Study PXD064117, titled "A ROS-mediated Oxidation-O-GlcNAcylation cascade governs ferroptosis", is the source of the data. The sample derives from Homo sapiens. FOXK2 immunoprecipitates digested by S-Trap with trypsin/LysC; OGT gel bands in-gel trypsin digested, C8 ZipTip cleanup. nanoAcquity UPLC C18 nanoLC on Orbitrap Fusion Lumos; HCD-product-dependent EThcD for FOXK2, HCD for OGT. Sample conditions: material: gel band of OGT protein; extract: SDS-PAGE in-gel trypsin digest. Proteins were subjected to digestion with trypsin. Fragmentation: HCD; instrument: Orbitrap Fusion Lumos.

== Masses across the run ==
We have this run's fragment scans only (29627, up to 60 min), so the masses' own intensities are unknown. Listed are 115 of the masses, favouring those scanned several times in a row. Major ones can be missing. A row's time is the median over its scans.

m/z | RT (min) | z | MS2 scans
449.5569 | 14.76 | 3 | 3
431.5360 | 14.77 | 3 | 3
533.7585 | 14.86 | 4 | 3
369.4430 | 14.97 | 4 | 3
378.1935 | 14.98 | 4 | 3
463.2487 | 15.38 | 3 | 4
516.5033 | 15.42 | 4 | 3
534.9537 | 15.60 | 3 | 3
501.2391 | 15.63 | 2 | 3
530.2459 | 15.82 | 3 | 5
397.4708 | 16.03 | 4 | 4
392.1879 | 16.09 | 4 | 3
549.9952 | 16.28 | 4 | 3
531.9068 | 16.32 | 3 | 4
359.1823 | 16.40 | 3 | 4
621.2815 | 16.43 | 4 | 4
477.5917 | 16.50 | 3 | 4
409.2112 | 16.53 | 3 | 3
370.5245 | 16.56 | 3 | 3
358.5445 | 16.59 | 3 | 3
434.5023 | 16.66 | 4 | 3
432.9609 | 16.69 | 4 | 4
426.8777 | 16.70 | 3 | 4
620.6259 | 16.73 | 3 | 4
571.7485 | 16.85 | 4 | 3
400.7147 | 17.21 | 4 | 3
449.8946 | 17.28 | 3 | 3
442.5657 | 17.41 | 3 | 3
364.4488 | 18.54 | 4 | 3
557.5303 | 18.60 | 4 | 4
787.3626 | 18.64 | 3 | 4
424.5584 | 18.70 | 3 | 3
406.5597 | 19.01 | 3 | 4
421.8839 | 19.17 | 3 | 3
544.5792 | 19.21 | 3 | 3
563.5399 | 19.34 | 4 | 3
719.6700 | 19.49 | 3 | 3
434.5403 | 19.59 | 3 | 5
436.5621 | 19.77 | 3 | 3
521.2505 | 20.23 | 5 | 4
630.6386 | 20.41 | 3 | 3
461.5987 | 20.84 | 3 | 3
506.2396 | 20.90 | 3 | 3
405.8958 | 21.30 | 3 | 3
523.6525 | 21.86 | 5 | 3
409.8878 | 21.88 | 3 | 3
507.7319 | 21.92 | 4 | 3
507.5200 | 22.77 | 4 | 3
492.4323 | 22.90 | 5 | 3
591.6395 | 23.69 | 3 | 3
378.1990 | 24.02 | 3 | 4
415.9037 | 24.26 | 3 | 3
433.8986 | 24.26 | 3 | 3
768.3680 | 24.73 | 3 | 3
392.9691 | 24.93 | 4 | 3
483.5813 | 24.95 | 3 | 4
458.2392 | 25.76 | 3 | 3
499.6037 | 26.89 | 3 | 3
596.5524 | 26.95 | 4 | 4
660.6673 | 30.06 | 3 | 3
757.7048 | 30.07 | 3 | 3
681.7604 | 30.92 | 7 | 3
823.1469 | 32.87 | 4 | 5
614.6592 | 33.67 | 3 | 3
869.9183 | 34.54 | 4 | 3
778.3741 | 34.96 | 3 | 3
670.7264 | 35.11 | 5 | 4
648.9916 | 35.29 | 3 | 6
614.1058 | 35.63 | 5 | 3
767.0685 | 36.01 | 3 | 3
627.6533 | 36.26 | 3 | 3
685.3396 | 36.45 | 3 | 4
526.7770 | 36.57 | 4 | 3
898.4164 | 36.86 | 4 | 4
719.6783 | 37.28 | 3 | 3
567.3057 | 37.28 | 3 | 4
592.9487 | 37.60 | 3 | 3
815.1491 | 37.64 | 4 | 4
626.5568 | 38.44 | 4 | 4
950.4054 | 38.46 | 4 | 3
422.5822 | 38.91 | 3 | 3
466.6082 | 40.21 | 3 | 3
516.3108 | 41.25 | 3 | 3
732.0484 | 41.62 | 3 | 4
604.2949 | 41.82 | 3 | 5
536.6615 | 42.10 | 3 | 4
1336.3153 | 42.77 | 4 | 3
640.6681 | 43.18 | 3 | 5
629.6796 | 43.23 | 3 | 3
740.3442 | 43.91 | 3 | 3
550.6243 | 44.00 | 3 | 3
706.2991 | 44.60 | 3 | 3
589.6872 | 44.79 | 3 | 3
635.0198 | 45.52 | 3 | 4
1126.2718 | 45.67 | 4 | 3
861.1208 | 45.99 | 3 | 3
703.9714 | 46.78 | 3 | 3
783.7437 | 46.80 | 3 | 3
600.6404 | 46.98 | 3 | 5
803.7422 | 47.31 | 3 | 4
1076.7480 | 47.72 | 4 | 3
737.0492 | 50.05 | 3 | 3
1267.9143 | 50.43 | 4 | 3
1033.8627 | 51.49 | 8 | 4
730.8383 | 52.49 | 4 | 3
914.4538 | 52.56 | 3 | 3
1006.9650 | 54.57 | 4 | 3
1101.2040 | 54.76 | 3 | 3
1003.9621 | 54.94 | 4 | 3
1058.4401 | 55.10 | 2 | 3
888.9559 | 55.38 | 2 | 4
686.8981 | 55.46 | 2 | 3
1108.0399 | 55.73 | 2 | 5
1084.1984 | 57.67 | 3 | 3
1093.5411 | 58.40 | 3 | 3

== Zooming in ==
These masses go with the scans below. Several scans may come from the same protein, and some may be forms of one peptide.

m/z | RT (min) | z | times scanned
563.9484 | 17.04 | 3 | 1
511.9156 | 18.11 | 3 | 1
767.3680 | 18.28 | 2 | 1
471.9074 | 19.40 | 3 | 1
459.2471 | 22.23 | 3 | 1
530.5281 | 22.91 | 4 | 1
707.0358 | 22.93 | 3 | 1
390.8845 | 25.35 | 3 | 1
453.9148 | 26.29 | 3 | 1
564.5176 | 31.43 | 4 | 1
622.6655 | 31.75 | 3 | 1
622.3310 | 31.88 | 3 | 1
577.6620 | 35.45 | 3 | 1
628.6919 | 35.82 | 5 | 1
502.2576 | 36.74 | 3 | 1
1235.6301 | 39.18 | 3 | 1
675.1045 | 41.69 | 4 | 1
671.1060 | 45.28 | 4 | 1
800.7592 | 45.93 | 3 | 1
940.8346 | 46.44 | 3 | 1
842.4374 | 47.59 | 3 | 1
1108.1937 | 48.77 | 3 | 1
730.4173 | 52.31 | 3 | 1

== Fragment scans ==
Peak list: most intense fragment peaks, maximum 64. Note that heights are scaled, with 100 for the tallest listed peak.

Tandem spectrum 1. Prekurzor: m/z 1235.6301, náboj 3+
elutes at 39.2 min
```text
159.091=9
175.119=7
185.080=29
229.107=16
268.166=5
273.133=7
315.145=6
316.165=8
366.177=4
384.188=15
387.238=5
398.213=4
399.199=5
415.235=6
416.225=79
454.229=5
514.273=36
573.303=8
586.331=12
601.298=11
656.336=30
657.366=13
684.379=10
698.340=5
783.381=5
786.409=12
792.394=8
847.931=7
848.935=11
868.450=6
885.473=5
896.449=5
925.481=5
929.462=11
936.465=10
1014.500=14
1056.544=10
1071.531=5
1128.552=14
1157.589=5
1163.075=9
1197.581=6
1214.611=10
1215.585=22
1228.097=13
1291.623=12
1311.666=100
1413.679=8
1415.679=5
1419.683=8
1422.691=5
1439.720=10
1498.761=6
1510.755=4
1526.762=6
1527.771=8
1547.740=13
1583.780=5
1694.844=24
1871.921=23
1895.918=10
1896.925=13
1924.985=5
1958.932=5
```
Peptide matches: {"WQLSDRVEGGSPTLGLLGGSPSAQPGTGNVEAGIPSGR": "confident, 99%"}
From: Inositol-trisphosphate 3-kinase B (ITPKB, P27987)
Ion assignments: 159.091 is imm. W; 175.119 is y1; 268.166 is internal-GIP; 315.145 is b2; 384.188 is internal-PSAQ; 398.213 is y4-18; 399.199 is y4-17; 416.225 is y4; 586.331 is y6; 656.336 is y14^2; 657.366 is y7; 698.340 is b13-18^2; 783.381 is b15-18^2; 786.409 is y8; 792.394 is b15^2; 847.931 is y18^2; 848.935 is b16^2; 868.450 is y9-17; 925.481 is b18-17^2; 1014.500 is b8; 1056.544 is y11; 1071.531 is b9; 1128.552 is b10; 1157.589 is y12; 1214.611 is y13; 1215.585 is b11; 1311.666 is y14; 1413.679 is b13; 1422.691 is y15-17; 1439.720 is y15; 1498.761 is a14; 1510.755 is y16; 1526.762 is b14; 1527.771 is b14 iso1; 1583.780 is b15; 1694.844 is y18; 1895.918 is y21; 1896.925 is y21 iso1

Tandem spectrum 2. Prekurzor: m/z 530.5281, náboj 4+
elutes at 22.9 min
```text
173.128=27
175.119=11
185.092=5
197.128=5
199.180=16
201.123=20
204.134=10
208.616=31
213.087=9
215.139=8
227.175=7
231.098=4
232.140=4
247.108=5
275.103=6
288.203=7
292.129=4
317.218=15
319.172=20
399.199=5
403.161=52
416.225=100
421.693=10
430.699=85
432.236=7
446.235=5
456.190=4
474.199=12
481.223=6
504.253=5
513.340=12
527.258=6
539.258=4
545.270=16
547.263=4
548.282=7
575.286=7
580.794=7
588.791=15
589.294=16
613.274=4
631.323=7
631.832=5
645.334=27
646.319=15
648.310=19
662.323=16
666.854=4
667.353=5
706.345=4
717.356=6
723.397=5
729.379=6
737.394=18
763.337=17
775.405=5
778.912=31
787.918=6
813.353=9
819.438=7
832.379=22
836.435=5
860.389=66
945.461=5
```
Peptide matches: {"VTSTGPHRPQDLALTEPSGR": "confident, 99%"}
From: Inositol-trisphosphate 3-kinase B (ITPKB, P27987)
Ion assignments: 173.128 is a2; 175.119 is y1; 185.092 is internal-PS; 197.128 is internal-LT-18; 201.123 is b2; 208.616 is y4^2; 213.087 is internal-TE-18; 215.139 is internal-LT; 231.098 is internal-TE; 232.140 is y2; 319.172 is y3; 399.199 is y4-17; 416.225 is y4; 527.258 is y5-18; 545.270 is y5; 588.791 is b11^2; 589.294 is b11^2 iso1; 645.334 is b12^2; 646.319 is y6; 662.323 is b7-18; 737.394 is b14^2; 778.912 is b15-18^2; 787.918 is b15^2; 836.435 is b8

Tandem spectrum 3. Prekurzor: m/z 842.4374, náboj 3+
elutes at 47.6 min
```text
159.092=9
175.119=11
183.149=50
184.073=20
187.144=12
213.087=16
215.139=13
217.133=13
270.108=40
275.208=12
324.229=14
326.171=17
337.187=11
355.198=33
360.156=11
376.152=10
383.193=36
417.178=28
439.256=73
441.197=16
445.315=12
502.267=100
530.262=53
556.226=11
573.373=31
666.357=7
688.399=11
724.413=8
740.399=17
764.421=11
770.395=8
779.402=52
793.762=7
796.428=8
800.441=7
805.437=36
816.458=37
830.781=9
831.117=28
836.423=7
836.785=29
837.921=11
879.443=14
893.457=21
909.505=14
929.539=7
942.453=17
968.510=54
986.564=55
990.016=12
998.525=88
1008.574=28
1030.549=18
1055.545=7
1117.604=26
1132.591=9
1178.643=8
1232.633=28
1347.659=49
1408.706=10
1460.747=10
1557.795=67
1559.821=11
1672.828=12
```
Peptide matches: {"FPDGIPLLDPIDDMGIQDQGLKK": "confident, 99%"}
From: Exosome RNA helicase MTR4 (MTREX, P42285)
Ion assignments: 213.087 is internal-PD; 217.133 is a2; 270.108 is internal-PDG; 275.208 is y2; 324.229 is internal-IPL; 326.171 is internal-LDP; 360.156 is b3; 383.193 is internal-PDGI; 417.178 is b4; 439.256 is internal-PLLD; 441.197 is internal-DPID; 445.315 is y4; 502.267 is a5; 530.262 is b5; 573.373 is y5; 688.399 is y6; 740.399 is b7; 770.395 is y14-18^2; 779.402 is y14^2; 816.458 is y7; 893.457 is y16^2; 929.539 is y8; 968.510 is b9; 986.564 is y9; 990.016 is y18-17^2; 998.525 is y18^2; 1117.604 is y10; 1178.643 is b11; 1232.633 is y11; 1347.659 is y12; 1408.706 is b13; 1460.747 is y13; 1557.795 is y14; 1672.828 is y15

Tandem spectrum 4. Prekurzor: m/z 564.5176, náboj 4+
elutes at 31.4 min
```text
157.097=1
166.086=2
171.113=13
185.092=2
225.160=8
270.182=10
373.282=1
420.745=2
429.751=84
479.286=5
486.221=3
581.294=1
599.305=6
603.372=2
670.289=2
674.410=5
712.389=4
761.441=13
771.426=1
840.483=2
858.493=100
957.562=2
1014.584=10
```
Peptide matches: unassigned

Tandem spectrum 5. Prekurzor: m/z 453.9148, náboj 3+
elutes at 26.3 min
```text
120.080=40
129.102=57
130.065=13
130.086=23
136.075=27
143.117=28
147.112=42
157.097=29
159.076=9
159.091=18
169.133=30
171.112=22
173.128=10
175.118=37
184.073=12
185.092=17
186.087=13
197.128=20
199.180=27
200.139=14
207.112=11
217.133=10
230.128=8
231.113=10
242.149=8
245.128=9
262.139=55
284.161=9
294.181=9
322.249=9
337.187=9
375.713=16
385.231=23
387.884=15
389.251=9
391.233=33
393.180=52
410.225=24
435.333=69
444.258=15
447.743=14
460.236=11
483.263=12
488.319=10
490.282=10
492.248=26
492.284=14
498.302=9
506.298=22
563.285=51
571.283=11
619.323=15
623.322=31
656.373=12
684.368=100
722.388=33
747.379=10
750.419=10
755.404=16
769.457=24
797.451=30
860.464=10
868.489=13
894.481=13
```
Peptide matches: {"LIRDEGLAVMDK": "confident, 99%"}
From: Aspartyl/asparaginyl beta-hydroxylase (ASPH, Q12797)
Ion assignments: 129.102 is y1-18; 130.086 is y1-17; 147.112 is y1; 199.180 is a2; 242.149 is internal-GLA; 262.139 is y2; 393.180 is y3; 492.248 is y4; 498.302 is b4; 563.285 is y5; 656.373 is a6; 684.368 is b6; 769.457 is a7; 797.451 is b7; 868.489 is b8

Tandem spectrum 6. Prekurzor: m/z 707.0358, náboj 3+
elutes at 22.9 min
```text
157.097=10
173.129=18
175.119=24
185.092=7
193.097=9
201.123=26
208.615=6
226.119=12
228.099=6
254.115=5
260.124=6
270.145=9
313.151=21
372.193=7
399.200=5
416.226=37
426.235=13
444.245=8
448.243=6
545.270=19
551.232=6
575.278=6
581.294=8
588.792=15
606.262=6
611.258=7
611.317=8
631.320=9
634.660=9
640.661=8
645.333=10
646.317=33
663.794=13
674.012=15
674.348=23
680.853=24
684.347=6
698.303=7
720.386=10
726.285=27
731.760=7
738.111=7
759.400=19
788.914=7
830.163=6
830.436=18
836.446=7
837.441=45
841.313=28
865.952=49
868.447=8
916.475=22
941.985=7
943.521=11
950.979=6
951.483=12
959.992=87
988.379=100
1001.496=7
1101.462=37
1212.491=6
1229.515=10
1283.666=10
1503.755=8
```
The same neutral mass as scan 2, at another charge and at about the same time. Shared peaks include scan 2's b8, b11^2, b12^2, y1, y4, y4^2, y5 and y6.
Peptide matches: {"VTSTGPHRPQDLALTEPSGR": "confident, 99%"}
From: Inositol-trisphosphate 3-kinase B (ITPKB, P27987)
Ion assignments: 157.097 is internal-PS-28; 173.129 is a2; 175.119 is y1; 185.092 is internal-PS; 201.123 is b2; 208.615 is y4^2; 226.119 is internal-PQ; 270.145 is b3-18; 399.200 is y4-17; 416.226 is y4; 448.243 is internal-GPHR; 545.270 is y5; 588.792 is b11^2; 611.317 is y17^3; 645.333 is b12^2; 646.317 is y6; 674.012 is y19^3; 674.348 is y19^3 iso1; 680.853 is b13^2; 720.386 is y13^2; 759.400 is y7; 788.914 is y14^2; 830.436 is y8; 836.446 is b8; 837.441 is y15^2; 865.952 is y16^2; 916.475 is y17^2; 943.521 is y9; 950.979 is y18-18^2; 951.483 is y18-17^2; 959.992 is y18^2; 1283.666 is y12

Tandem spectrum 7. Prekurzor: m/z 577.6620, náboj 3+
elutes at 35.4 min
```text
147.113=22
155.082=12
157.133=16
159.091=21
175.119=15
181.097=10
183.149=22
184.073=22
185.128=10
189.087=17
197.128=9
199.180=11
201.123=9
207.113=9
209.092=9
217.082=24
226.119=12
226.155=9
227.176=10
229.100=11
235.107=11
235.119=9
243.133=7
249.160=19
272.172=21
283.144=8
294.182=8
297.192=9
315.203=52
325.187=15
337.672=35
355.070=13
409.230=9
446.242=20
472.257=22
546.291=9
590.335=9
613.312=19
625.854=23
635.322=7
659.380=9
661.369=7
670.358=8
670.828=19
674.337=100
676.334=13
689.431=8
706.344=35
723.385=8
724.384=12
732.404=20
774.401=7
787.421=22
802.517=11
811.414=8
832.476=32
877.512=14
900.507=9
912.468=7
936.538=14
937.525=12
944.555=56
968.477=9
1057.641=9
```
Peptide matches: {"GPTPKPPGVILPMMPAK": "confident, 99%"}
From: SH3 and PX domain-containing protein 2B (SH3PXD2B, A1X283)
Ion assignments: 147.113 is y1; 155.082 is b2; 201.123 is y2-17; 297.192 is y3-18; 315.203 is y3; 337.672 is y6^2; 446.242 is y4; 625.854 is y12^2; 674.337 is y6; 732.404 is b8; 787.421 is y7; 900.507 is y8; 944.555 is b10; 1057.641 is b11

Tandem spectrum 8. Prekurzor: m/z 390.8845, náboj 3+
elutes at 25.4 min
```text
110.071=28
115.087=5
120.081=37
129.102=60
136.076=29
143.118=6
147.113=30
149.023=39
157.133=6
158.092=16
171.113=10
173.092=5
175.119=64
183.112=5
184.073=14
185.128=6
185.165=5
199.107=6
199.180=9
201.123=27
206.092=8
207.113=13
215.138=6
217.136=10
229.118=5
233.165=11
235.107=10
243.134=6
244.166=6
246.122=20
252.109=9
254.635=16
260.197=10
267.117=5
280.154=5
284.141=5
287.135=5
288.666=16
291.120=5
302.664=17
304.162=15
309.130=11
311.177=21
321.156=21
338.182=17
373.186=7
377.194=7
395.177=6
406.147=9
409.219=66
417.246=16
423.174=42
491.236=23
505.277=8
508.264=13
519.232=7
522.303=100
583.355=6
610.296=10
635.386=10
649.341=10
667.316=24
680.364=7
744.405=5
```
Peptide matches: {"GNHNILIAYR": "confident, 99%"}
From: Inositol-trisphosphate 3-kinase B (ITPKB, P27987)
Ion assignments: 110.071 is imm. H; 136.076 is imm. Y; 157.133 is internal-IA-28; 158.092 is y1-17; 175.119 is y1; 185.128 is internal-IA; 207.113 is internal-AY-28; 235.107 is internal-AY; 252.109 is internal-NH; 291.120 is b3-18; 309.130 is b3; 321.156 is y2-17; 338.182 is y2; 395.177 is a4; 406.147 is b4-17; 409.219 is y3; 423.174 is b4; 505.277 is y4-17; 519.232 is b5-17; 522.303 is y4; 635.386 is y5; 649.341 is b6

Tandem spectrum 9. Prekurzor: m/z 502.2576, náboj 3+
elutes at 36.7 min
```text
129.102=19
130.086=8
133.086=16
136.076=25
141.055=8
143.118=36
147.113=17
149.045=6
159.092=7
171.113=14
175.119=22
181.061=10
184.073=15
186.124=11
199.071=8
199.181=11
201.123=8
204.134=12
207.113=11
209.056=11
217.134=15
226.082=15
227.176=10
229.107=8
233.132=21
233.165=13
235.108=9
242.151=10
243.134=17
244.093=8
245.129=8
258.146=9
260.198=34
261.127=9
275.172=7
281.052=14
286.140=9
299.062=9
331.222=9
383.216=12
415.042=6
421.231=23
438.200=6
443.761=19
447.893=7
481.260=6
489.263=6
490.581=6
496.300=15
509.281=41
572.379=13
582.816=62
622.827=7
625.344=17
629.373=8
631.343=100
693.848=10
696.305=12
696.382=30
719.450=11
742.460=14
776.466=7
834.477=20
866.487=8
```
Peptide matches: {"ENPFMLLEAERR": "confident, 99%"}
From: Taperin (TPRN, Q4KMQ1)
Ion assignments: 175.119 is y1; 226.082 is b2-18; 244.093 is b2; 331.222 is y2; 421.231 is y10^3; 443.761 is y7^2; 509.281 is y8^2; 582.816 is y9^2; 622.827 is y10-17^2; 631.343 is y10^2

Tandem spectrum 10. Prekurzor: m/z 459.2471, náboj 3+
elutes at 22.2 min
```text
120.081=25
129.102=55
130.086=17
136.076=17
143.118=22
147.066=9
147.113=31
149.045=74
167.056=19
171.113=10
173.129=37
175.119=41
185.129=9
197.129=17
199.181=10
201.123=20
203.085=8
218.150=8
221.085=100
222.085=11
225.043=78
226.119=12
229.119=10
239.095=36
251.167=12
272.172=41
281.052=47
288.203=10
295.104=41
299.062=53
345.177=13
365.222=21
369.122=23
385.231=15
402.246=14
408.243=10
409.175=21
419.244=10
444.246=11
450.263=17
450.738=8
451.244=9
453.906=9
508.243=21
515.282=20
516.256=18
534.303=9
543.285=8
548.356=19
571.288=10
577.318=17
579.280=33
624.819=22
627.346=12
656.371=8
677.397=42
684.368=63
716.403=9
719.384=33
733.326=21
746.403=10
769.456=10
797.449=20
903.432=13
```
Relative to scan 5, this peptide measures about 16.00 Da heavier. Recurring here: scan 5's b6, b7 and y1. Moved by the same mass: scan 5's y3 to 409.175, y4 to 508.243, y5 to 579.280.
Peptide matches: {"LIRDEGLAVM[+15.9949]DK": "confident, 99%"}
From: Aspartyl/asparaginyl beta-hydroxylase (ASPH, Q12797)
Ion assignments: 129.102 is y1-18; 130.086 is y1-17; 147.113 is y1; 199.181 is a2; 345.177 is y3-64; 409.175 is y3; 444.246 is y4-64; 508.243 is y4; 515.282 is y5-64; 579.280 is y5; 627.346 is b5; 656.371 is a6; 684.368 is b6; 769.456 is a7; 797.449 is b7

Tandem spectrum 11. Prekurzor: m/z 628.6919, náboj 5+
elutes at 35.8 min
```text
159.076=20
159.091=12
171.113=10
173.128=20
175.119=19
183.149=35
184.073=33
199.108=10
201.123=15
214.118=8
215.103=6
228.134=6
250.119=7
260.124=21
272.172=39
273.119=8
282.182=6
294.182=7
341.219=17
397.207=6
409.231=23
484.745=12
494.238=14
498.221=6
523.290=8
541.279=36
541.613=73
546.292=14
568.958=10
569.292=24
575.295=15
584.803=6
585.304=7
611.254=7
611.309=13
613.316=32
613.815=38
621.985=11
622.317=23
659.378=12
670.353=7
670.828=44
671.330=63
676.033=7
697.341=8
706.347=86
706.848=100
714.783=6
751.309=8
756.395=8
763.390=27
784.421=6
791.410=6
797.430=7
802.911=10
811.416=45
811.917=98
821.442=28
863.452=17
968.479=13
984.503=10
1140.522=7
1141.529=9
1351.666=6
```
Peptide matches: no reliable match

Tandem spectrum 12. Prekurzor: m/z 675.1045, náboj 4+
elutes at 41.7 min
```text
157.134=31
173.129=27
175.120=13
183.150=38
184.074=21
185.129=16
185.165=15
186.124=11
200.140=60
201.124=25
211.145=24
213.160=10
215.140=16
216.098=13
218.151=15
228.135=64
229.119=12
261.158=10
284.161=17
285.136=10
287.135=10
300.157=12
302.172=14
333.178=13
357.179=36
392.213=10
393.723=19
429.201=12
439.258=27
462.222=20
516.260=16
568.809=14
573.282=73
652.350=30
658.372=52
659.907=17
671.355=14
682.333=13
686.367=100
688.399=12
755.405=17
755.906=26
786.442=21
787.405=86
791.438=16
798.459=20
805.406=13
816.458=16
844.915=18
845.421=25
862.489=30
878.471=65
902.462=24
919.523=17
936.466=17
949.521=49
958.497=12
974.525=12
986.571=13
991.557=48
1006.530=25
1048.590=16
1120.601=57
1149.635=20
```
Against scan 3, this peptide measures about 172.10 Da heavier. Shared peaks include scan 3's y6, y7 and y9.
Peptide matches: {"RFPDGIPLLDPIDDM[+15.9949]GIQDQGLKK": "probable, 90%"}
From: Exosome RNA helicase MTR4 (MTREX, P42285)
Ion assignments: 357.179 is internal-IQD; 392.213 is b7^2; 439.258 is internal-PLLD; 516.260 is b4; 573.282 is b5; 658.372 is a6; 671.355 is y18^3; 682.333 is y12^2; 686.367 is b6; 688.399 is y6; 755.405 is y14-64^2; 755.906 is y14-64^2 iso1; 787.405 is y14^2; 798.459 is y7-18; 816.458 is y7; 844.915 is y15^2; 845.421 is y15^2 iso1; 974.525 is y18-64^2; 986.571 is y9; 1006.530 is y18^2

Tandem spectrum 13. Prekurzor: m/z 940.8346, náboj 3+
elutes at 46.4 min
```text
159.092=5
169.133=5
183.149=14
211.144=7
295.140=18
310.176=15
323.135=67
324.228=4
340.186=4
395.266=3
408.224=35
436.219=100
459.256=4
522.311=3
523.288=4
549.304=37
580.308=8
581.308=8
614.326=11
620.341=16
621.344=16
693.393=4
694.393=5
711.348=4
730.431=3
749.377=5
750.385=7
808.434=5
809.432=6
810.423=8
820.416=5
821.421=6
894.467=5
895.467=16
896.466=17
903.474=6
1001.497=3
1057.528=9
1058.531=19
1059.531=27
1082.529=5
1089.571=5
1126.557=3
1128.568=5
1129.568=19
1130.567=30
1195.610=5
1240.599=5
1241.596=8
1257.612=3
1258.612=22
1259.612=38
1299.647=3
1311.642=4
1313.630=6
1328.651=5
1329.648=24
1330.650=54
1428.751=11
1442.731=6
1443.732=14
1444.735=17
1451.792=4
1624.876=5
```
Peptide matches: {"M[+15.9949]LHEALVSGQIPVPLESVQALDVAMR selected as M+1": "possible, 45%"}
From: Protein argonaute-1 (AGO1, Q9UL18), if the peptide is right
Ion assignments: 711.348 is b6; 810.423 is b7; 903.474 is y8; 1082.529 is b10; 1089.571 is y10; 1195.610 is b11; 1428.751 is y13; 1624.876 is y15

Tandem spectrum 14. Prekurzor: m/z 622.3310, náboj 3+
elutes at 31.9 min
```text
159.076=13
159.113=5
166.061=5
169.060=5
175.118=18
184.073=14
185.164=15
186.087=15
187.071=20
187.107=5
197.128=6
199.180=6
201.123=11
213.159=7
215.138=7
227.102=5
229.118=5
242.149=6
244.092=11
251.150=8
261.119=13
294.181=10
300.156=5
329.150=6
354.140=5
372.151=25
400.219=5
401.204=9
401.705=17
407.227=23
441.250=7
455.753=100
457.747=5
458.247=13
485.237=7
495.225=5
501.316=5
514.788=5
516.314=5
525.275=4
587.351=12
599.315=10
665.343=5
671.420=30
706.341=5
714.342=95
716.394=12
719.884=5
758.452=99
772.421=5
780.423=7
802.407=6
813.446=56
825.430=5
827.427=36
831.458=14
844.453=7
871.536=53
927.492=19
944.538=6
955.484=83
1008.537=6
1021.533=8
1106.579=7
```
Peptide matches: {"ARELEDLQPPEALVER": "confident, 99%"}
From: Inositol-trisphosphate 3-kinase B (ITPKB, P27987)
Ion assignments: 175.118 is y1; 185.164 is internal-LV-28; 201.123 is internal-DL-28; 213.159 is internal-LV; 227.102 is internal-PE; 229.118 is internal-DL; 242.149 is internal-LQ; 294.181 is y5^2; 407.227 is y7^2; 455.753 is y8^2; 516.314 is y4; 587.351 is y5; 599.315 is b5; 714.342 is b6; 716.394 is y6; 813.446 is y7; 827.427 is b7; 927.492 is a8; 955.484 is b8; 1021.533 is y9-17
Likely interfering peptide: DAGQISGLNVLR (2+, m/z 621.85): 187.071 is b2; 244.092 is b3; 372.151 is b4; 485.237 is b5; 501.316 is y4; 671.420 is y6; 758.452 is y7; 871.536 is y8

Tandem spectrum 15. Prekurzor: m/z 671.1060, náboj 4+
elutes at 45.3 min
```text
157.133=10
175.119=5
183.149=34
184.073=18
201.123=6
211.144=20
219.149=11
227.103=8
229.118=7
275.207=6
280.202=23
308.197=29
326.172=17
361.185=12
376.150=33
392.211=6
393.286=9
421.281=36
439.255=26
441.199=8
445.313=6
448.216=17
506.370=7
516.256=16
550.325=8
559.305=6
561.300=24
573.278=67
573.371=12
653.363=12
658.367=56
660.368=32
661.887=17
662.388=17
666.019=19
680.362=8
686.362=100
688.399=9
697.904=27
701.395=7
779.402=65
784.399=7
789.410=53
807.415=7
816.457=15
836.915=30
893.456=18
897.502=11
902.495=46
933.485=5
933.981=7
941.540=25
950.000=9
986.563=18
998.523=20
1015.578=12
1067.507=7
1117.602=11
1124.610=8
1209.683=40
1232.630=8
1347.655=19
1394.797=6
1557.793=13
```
Compared with scan 12, this peptide measures about 15.99 Da lighter. Recurring here: scan 12's b4, b5, b6, b7^2, y6, y7 and y9. Shifted by that mass, divided by the ion's charge: scan 12's y14^2 to 779.402, y15^2 to 836.915, y18^2 to 998.523, y18^3 to 666.019.
Peptide matches: {"RFPDGIPLLDPIDDMGIQDQGLKK": "confident, 99%"}
From: Exosome RNA helicase MTR4 (MTREX, P42285)
Ion assignments: 275.207 is y2; 326.172 is internal-LDP; 392.211 is b7^2; 439.255 is internal-PLLD; 441.199 is internal-DPID; 445.313 is y4; 516.256 is b4; 559.305 is y10^2; 573.278 is b5; 573.371 is y5; 658.367 is a6; 666.019 is y18^3; 686.362 is b6; 688.399 is y6; 779.402 is y14^2; 816.457 is y7; 836.915 is y15^2; 893.456 is y16^2; 933.485 is b17^2; 933.981 is b17^2 iso1; 950.000 is y17^2; 986.563 is y9; 998.523 is y18^2; 1117.602 is y10; 1124.610 is b10; 1232.630 is y11; 1347.655 is y12; 1557.793 is y14

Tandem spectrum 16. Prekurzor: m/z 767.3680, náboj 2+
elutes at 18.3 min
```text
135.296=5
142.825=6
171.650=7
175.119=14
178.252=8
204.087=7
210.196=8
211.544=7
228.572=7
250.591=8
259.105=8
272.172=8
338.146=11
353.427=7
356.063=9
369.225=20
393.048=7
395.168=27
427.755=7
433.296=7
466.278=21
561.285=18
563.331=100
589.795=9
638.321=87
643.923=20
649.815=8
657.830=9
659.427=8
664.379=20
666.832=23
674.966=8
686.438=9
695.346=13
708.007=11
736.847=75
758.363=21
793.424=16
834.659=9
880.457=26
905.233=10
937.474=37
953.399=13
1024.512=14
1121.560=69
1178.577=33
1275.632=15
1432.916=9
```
Peptide matches: {"SGGGPGPSGSETPPPPR": "confident, 99%"}
From: Inositol-trisphosphate 3-kinase B (ITPKB, P27987)
Ion assignments: 175.119 is y1; 259.105 is b4; 272.172 is y2; 338.146 is b5-18; 369.225 is y3; 395.168 is b6-18; 466.278 is y4; 561.285 is y11^2; 563.331 is y5; 589.795 is y12^2; 638.321 is y13^2; 657.830 is y14-18^2; 664.379 is y6; 666.832 is y14^2; 695.346 is y15^2; 758.363 is precursor-18^2; 793.424 is y7; 880.457 is y8; 937.474 is y9; 953.399 is b12-18; 1024.512 is y10; 1121.560 is y11; 1178.577 is y12; 1275.632 is y13

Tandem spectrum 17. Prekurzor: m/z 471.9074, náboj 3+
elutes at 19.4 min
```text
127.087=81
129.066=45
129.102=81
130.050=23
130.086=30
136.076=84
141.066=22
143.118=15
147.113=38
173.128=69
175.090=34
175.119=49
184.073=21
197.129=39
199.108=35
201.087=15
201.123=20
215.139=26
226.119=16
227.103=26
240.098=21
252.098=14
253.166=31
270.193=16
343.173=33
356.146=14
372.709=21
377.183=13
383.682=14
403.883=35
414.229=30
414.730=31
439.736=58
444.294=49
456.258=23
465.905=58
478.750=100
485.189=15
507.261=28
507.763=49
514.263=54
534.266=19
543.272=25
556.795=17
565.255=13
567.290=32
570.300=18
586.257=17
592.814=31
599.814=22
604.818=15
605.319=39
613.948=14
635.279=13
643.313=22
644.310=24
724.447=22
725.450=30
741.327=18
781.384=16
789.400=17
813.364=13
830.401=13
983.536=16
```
Peptide matches: {"QSIEPDRADNIR": "probable, 90%"}
From: Microtubule-associated protein 9 (MAP9, Q49MG5)
Ion assignments: 175.119 is y1; 270.193 is y2-18; 372.709 is y6^2; 465.905 is precursor-18^3; 478.750 is y8^2; 534.266 is y9-18^2; 543.272 is y9^2; 570.300 is y5-18; 599.814 is y10^2

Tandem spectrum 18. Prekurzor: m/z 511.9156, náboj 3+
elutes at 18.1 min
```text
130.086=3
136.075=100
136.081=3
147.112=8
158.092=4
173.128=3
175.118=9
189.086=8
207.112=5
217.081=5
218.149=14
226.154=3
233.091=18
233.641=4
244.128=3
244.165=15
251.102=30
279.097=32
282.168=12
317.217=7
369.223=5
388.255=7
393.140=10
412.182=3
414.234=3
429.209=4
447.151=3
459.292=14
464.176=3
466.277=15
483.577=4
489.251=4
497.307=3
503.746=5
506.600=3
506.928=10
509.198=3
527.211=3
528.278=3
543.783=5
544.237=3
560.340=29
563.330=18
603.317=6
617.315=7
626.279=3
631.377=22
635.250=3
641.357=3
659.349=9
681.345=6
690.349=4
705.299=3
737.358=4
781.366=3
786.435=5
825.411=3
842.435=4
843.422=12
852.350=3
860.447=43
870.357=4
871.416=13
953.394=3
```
The same neutral mass as scan 16, in a different charge state and at about the same time. Recurring here: scan 16's y1, y3, y4 and y5.
Peptide matches: {"SGGGPGPSGSETPPPPR": "probable, 90%"}
From: Inositol-trisphosphate 3-kinase B (ITPKB, P27987)
Ion assignments: 158.092 is y1-17; 175.118 is y1; 233.641 is y4^2; 282.168 is y5^2; 369.223 is y3; 466.277 is y4; 503.746 is y10-18^2; 563.330 is y5; 852.350 is b11-18; 870.357 is b11; 953.394 is b12-18

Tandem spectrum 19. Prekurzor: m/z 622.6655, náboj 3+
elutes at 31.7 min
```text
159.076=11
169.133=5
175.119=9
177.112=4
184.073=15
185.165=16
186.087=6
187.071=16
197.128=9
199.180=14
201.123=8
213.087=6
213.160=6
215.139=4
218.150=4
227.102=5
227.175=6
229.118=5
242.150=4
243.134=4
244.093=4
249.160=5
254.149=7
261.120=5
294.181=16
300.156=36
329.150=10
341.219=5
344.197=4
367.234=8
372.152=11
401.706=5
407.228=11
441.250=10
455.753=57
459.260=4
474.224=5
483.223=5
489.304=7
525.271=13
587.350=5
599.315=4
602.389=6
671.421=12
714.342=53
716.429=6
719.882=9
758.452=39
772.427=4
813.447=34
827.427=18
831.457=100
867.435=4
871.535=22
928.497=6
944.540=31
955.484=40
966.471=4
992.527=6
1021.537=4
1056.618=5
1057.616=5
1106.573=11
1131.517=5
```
Peptide matches: {"ARELEDLQPPEALVER selected as M+1": "probable, 90%"}
From: Inositol-trisphosphate 3-kinase B (ITPKB, P27987)
Ion assignments: 175.119 is y1; 294.181 is y5^2; 407.228 is y7^2; 455.753 is y8^2; 587.350 is y5; 599.315 is b5; 714.342 is b6; 813.447 is y7; 827.427 is b7; 955.484 is b8; 1021.537 is y9-17

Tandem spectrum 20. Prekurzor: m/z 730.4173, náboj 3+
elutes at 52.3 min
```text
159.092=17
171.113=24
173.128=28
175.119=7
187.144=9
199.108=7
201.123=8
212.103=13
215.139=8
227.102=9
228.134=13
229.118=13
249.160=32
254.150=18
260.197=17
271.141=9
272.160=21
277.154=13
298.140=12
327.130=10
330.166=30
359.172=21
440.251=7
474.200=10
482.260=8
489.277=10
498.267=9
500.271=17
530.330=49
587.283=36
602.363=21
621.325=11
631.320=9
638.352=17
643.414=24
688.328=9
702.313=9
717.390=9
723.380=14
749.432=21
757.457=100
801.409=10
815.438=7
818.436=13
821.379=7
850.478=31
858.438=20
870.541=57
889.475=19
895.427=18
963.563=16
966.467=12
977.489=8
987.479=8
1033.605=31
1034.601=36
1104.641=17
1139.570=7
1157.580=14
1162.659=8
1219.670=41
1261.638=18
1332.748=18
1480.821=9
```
Peptide matches: {"YIPEAILNLQALTFLNISR": "confident, 99%"}
From: DISP complex protein LRCH3 (LRCH3, Q96II8)
Ion assignments: 175.119 is y1; 249.160 is a2; 277.154 is b2; 489.277 is y4; 602.363 is y5; 749.432 is y6; 850.478 is y7; 963.563 is y8; 1034.601 is y9; 1162.659 is y10
Likely interfering peptide: AVTLDPNFLDAYINLGNVLK (3+, m/z 730.73): 171.113 is b2; 260.197 is y2; 272.160 is b3; 500.271 is b5; 530.330 is y5; 643.414 is y6; 757.457 is y7; 858.438 is b8; 870.541 is y8; 1033.605 is y9; 1104.641 is y10; 1157.580 is b11; 1219.670 is y11; 1332.748 is y12

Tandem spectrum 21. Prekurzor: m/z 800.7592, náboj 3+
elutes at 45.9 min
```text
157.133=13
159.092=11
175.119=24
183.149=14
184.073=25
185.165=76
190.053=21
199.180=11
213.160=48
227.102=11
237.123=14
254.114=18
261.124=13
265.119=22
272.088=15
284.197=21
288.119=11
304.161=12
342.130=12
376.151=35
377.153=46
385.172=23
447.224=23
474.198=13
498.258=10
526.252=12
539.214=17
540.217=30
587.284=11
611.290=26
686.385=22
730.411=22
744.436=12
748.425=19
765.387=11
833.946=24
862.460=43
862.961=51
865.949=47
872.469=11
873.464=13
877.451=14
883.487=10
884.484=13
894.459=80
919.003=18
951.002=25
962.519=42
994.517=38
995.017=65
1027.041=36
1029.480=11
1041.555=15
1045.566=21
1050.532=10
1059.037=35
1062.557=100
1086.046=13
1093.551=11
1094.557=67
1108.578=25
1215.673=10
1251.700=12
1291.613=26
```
Peptide matches: {"VLAESLGPLRENPFM[+15.9949]LLEAER": "confident, 99%"}
From: Taperin (TPRN, Q4KMQ1)
Ion assignments: 175.119 is y1; 185.165 is a2; 213.160 is b2; 284.197 is b3; 288.119 is internal-AES; 304.161 is y2; 730.411 is y6; 833.946 is y14-64^2; 862.460 is y15-64^2; 862.961 is y15-64^2 iso1; 865.949 is y14^2; 877.451 is y7; 894.459 is y15^2; 919.003 is y16-64^2; 951.002 is y16^2; 962.519 is y17-64^2; 994.517 is y17^2; 995.017 is y17^2 iso1; 1027.041 is y18-64^2; 1050.532 is y18-17^2; 1059.037 is y18^2; 1062.557 is y19-64^2; 1086.046 is y19-17^2; 1094.557 is y19^2

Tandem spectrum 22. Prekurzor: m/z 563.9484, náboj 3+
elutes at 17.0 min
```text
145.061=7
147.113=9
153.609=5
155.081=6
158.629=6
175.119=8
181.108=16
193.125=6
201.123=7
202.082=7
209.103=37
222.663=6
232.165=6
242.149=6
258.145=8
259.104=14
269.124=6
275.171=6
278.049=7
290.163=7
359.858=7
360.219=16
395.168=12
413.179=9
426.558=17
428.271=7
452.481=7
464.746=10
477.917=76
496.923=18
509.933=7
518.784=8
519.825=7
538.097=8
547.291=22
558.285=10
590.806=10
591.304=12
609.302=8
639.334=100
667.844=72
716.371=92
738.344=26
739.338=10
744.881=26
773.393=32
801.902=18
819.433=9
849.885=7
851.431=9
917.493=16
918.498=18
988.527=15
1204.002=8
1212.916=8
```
Compared with scan 16, this peptide measures about 156.10 Da heavier. Shared peaks include that scan's b4 and y1. Moved by the same mass, divided by the ion's charge: that scan's y2 to 428.271 (y3 here), y11^2 to 639.334 (y12^2 here), y12^2 to 667.844 (y13^2 here), y13^2 to 716.371 (y14^2 here), y14^2 to 744.881 (y15^2 here).
Peptide matches: {"SGGGPGPSGSETPPPPRR": "confident, 99%"}
From: Inositol-trisphosphate 3-kinase B (ITPKB, P27987)
Ion assignments: 145.061 is b2; 155.081 is internal-GP; 175.119 is y1; 202.082 is b3; 259.104 is b4; 269.124 is internal-GGGP; 360.219 is y6^2; 395.168 is b6-18; 413.179 is b6; 428.271 is y3; 496.923 is y15^3; 518.784 is y9^2; 547.291 is y10^2; 590.806 is y11^2; 591.304 is y11^2 iso1; 639.334 is y12^2; 667.844 is y13^2; 716.371 is y14^2; 744.881 is y15^2; 773.393 is y16^2; 801.902 is y17^2

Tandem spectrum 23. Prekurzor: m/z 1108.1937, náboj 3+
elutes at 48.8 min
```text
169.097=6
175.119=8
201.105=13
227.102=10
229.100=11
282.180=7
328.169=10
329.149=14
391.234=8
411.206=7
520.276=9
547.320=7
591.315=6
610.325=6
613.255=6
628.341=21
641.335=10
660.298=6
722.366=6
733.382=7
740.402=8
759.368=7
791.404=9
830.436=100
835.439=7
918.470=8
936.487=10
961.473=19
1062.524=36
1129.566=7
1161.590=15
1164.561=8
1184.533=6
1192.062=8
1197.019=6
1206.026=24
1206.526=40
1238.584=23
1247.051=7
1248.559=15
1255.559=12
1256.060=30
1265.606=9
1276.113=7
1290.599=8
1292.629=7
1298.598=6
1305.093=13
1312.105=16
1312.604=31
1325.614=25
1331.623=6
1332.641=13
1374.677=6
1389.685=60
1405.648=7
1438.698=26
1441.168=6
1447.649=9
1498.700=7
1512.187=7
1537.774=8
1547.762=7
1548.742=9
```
Peptide matches: {"EAEPPPVEAMLTPASQNDLSDFRSEPALYF selected as M+1": "possible, 55%"}
From: Taperin (TPRN, Q4KMQ1), if the peptide is right
Ion assignments: 329.149 is y2; 610.325 is y5; 1129.566 is y9; 1164.561 is b11; 1265.606 is b12; 1331.623 is y11

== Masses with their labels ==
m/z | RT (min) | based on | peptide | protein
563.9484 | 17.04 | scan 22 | SGGGPGPSGSETPPPPRR | ITPKB
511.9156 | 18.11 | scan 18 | SGGGPGPSGSETPPPPR | ITPKB
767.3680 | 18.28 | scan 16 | SGGGPGPSGSETPPPPR | ITPKB
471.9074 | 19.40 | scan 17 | QSIEPDRADNIR | MAP9
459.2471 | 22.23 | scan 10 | LIRDEGLAVM[+15.9949]DK | ASPH
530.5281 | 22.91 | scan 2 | VTSTGPHRPQDLALTEPSGR | ITPKB
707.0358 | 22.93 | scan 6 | VTSTGPHRPQDLALTEPSGR | ITPKB
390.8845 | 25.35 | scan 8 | GNHNILIAYR | ITPKB
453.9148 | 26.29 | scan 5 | LIRDEGLAVMDK | ASPH
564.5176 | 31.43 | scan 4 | unknown | -
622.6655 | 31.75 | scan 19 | ARELEDLQPPEALVER selected as M+1 | ITPKB
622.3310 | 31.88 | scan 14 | ARELEDLQPPEALVER | ITPKB
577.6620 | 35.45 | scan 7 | GPTPKPPGVILPMMPAK | SH3PXD2B
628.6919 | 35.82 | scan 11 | unknown | -
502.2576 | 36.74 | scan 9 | ENPFMLLEAERR | TPRN
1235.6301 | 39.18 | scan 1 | WQLSDRVEGGSPTLGLLGGSPSAQPGTGNVEAGIPSGR | ITPKB
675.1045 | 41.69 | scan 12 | RFPDGIPLLDPIDDM[+15.9949]GIQDQGLKK | MTREX
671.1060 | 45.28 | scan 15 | RFPDGIPLLDPIDDMGIQDQGLKK | MTREX
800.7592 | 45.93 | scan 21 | VLAESLGPLRENPFM[+15.9949]LLEAER | TPRN
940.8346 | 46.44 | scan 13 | M[+15.9949]LHEALVSGQIPVPLESVQALDVAMR selected as M+1 (only a guess) | AGO1, if the peptide is right
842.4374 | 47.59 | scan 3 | FPDGIPLLDPIDDMGIQDQGLKK | MTREX
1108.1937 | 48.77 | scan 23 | EAEPPPVEAMLTPASQNDLSDFRSEPALYF selected as M+1 (uncertain) | TPRN, if the peptide is right
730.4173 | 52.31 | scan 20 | YIPEAILNLQALTFLNISR | LRCH3

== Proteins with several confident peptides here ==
- Scans 1, 2, 6, 8, 14, 16, 18, 19 and 22: 6 peptides of Inositol-trisphosphate 3-kinase B (ITPKB, P27987). These scans cover residues 22-39, 310-345, 437-474 and 846-855 of its 946 residues.
- Scans 3, 12 and 15: 2 peptides of Exosome RNA helicase MTR4 (MTREX, P42285). These scans cover residues 769-792 of its 1042 residues.
- Scans 9 and 21: 2 peptides of Taperin (TPRN, Q4KMQ1). These scans cover residues 48-69 of its 711 residues. Scan 23 may belong here too.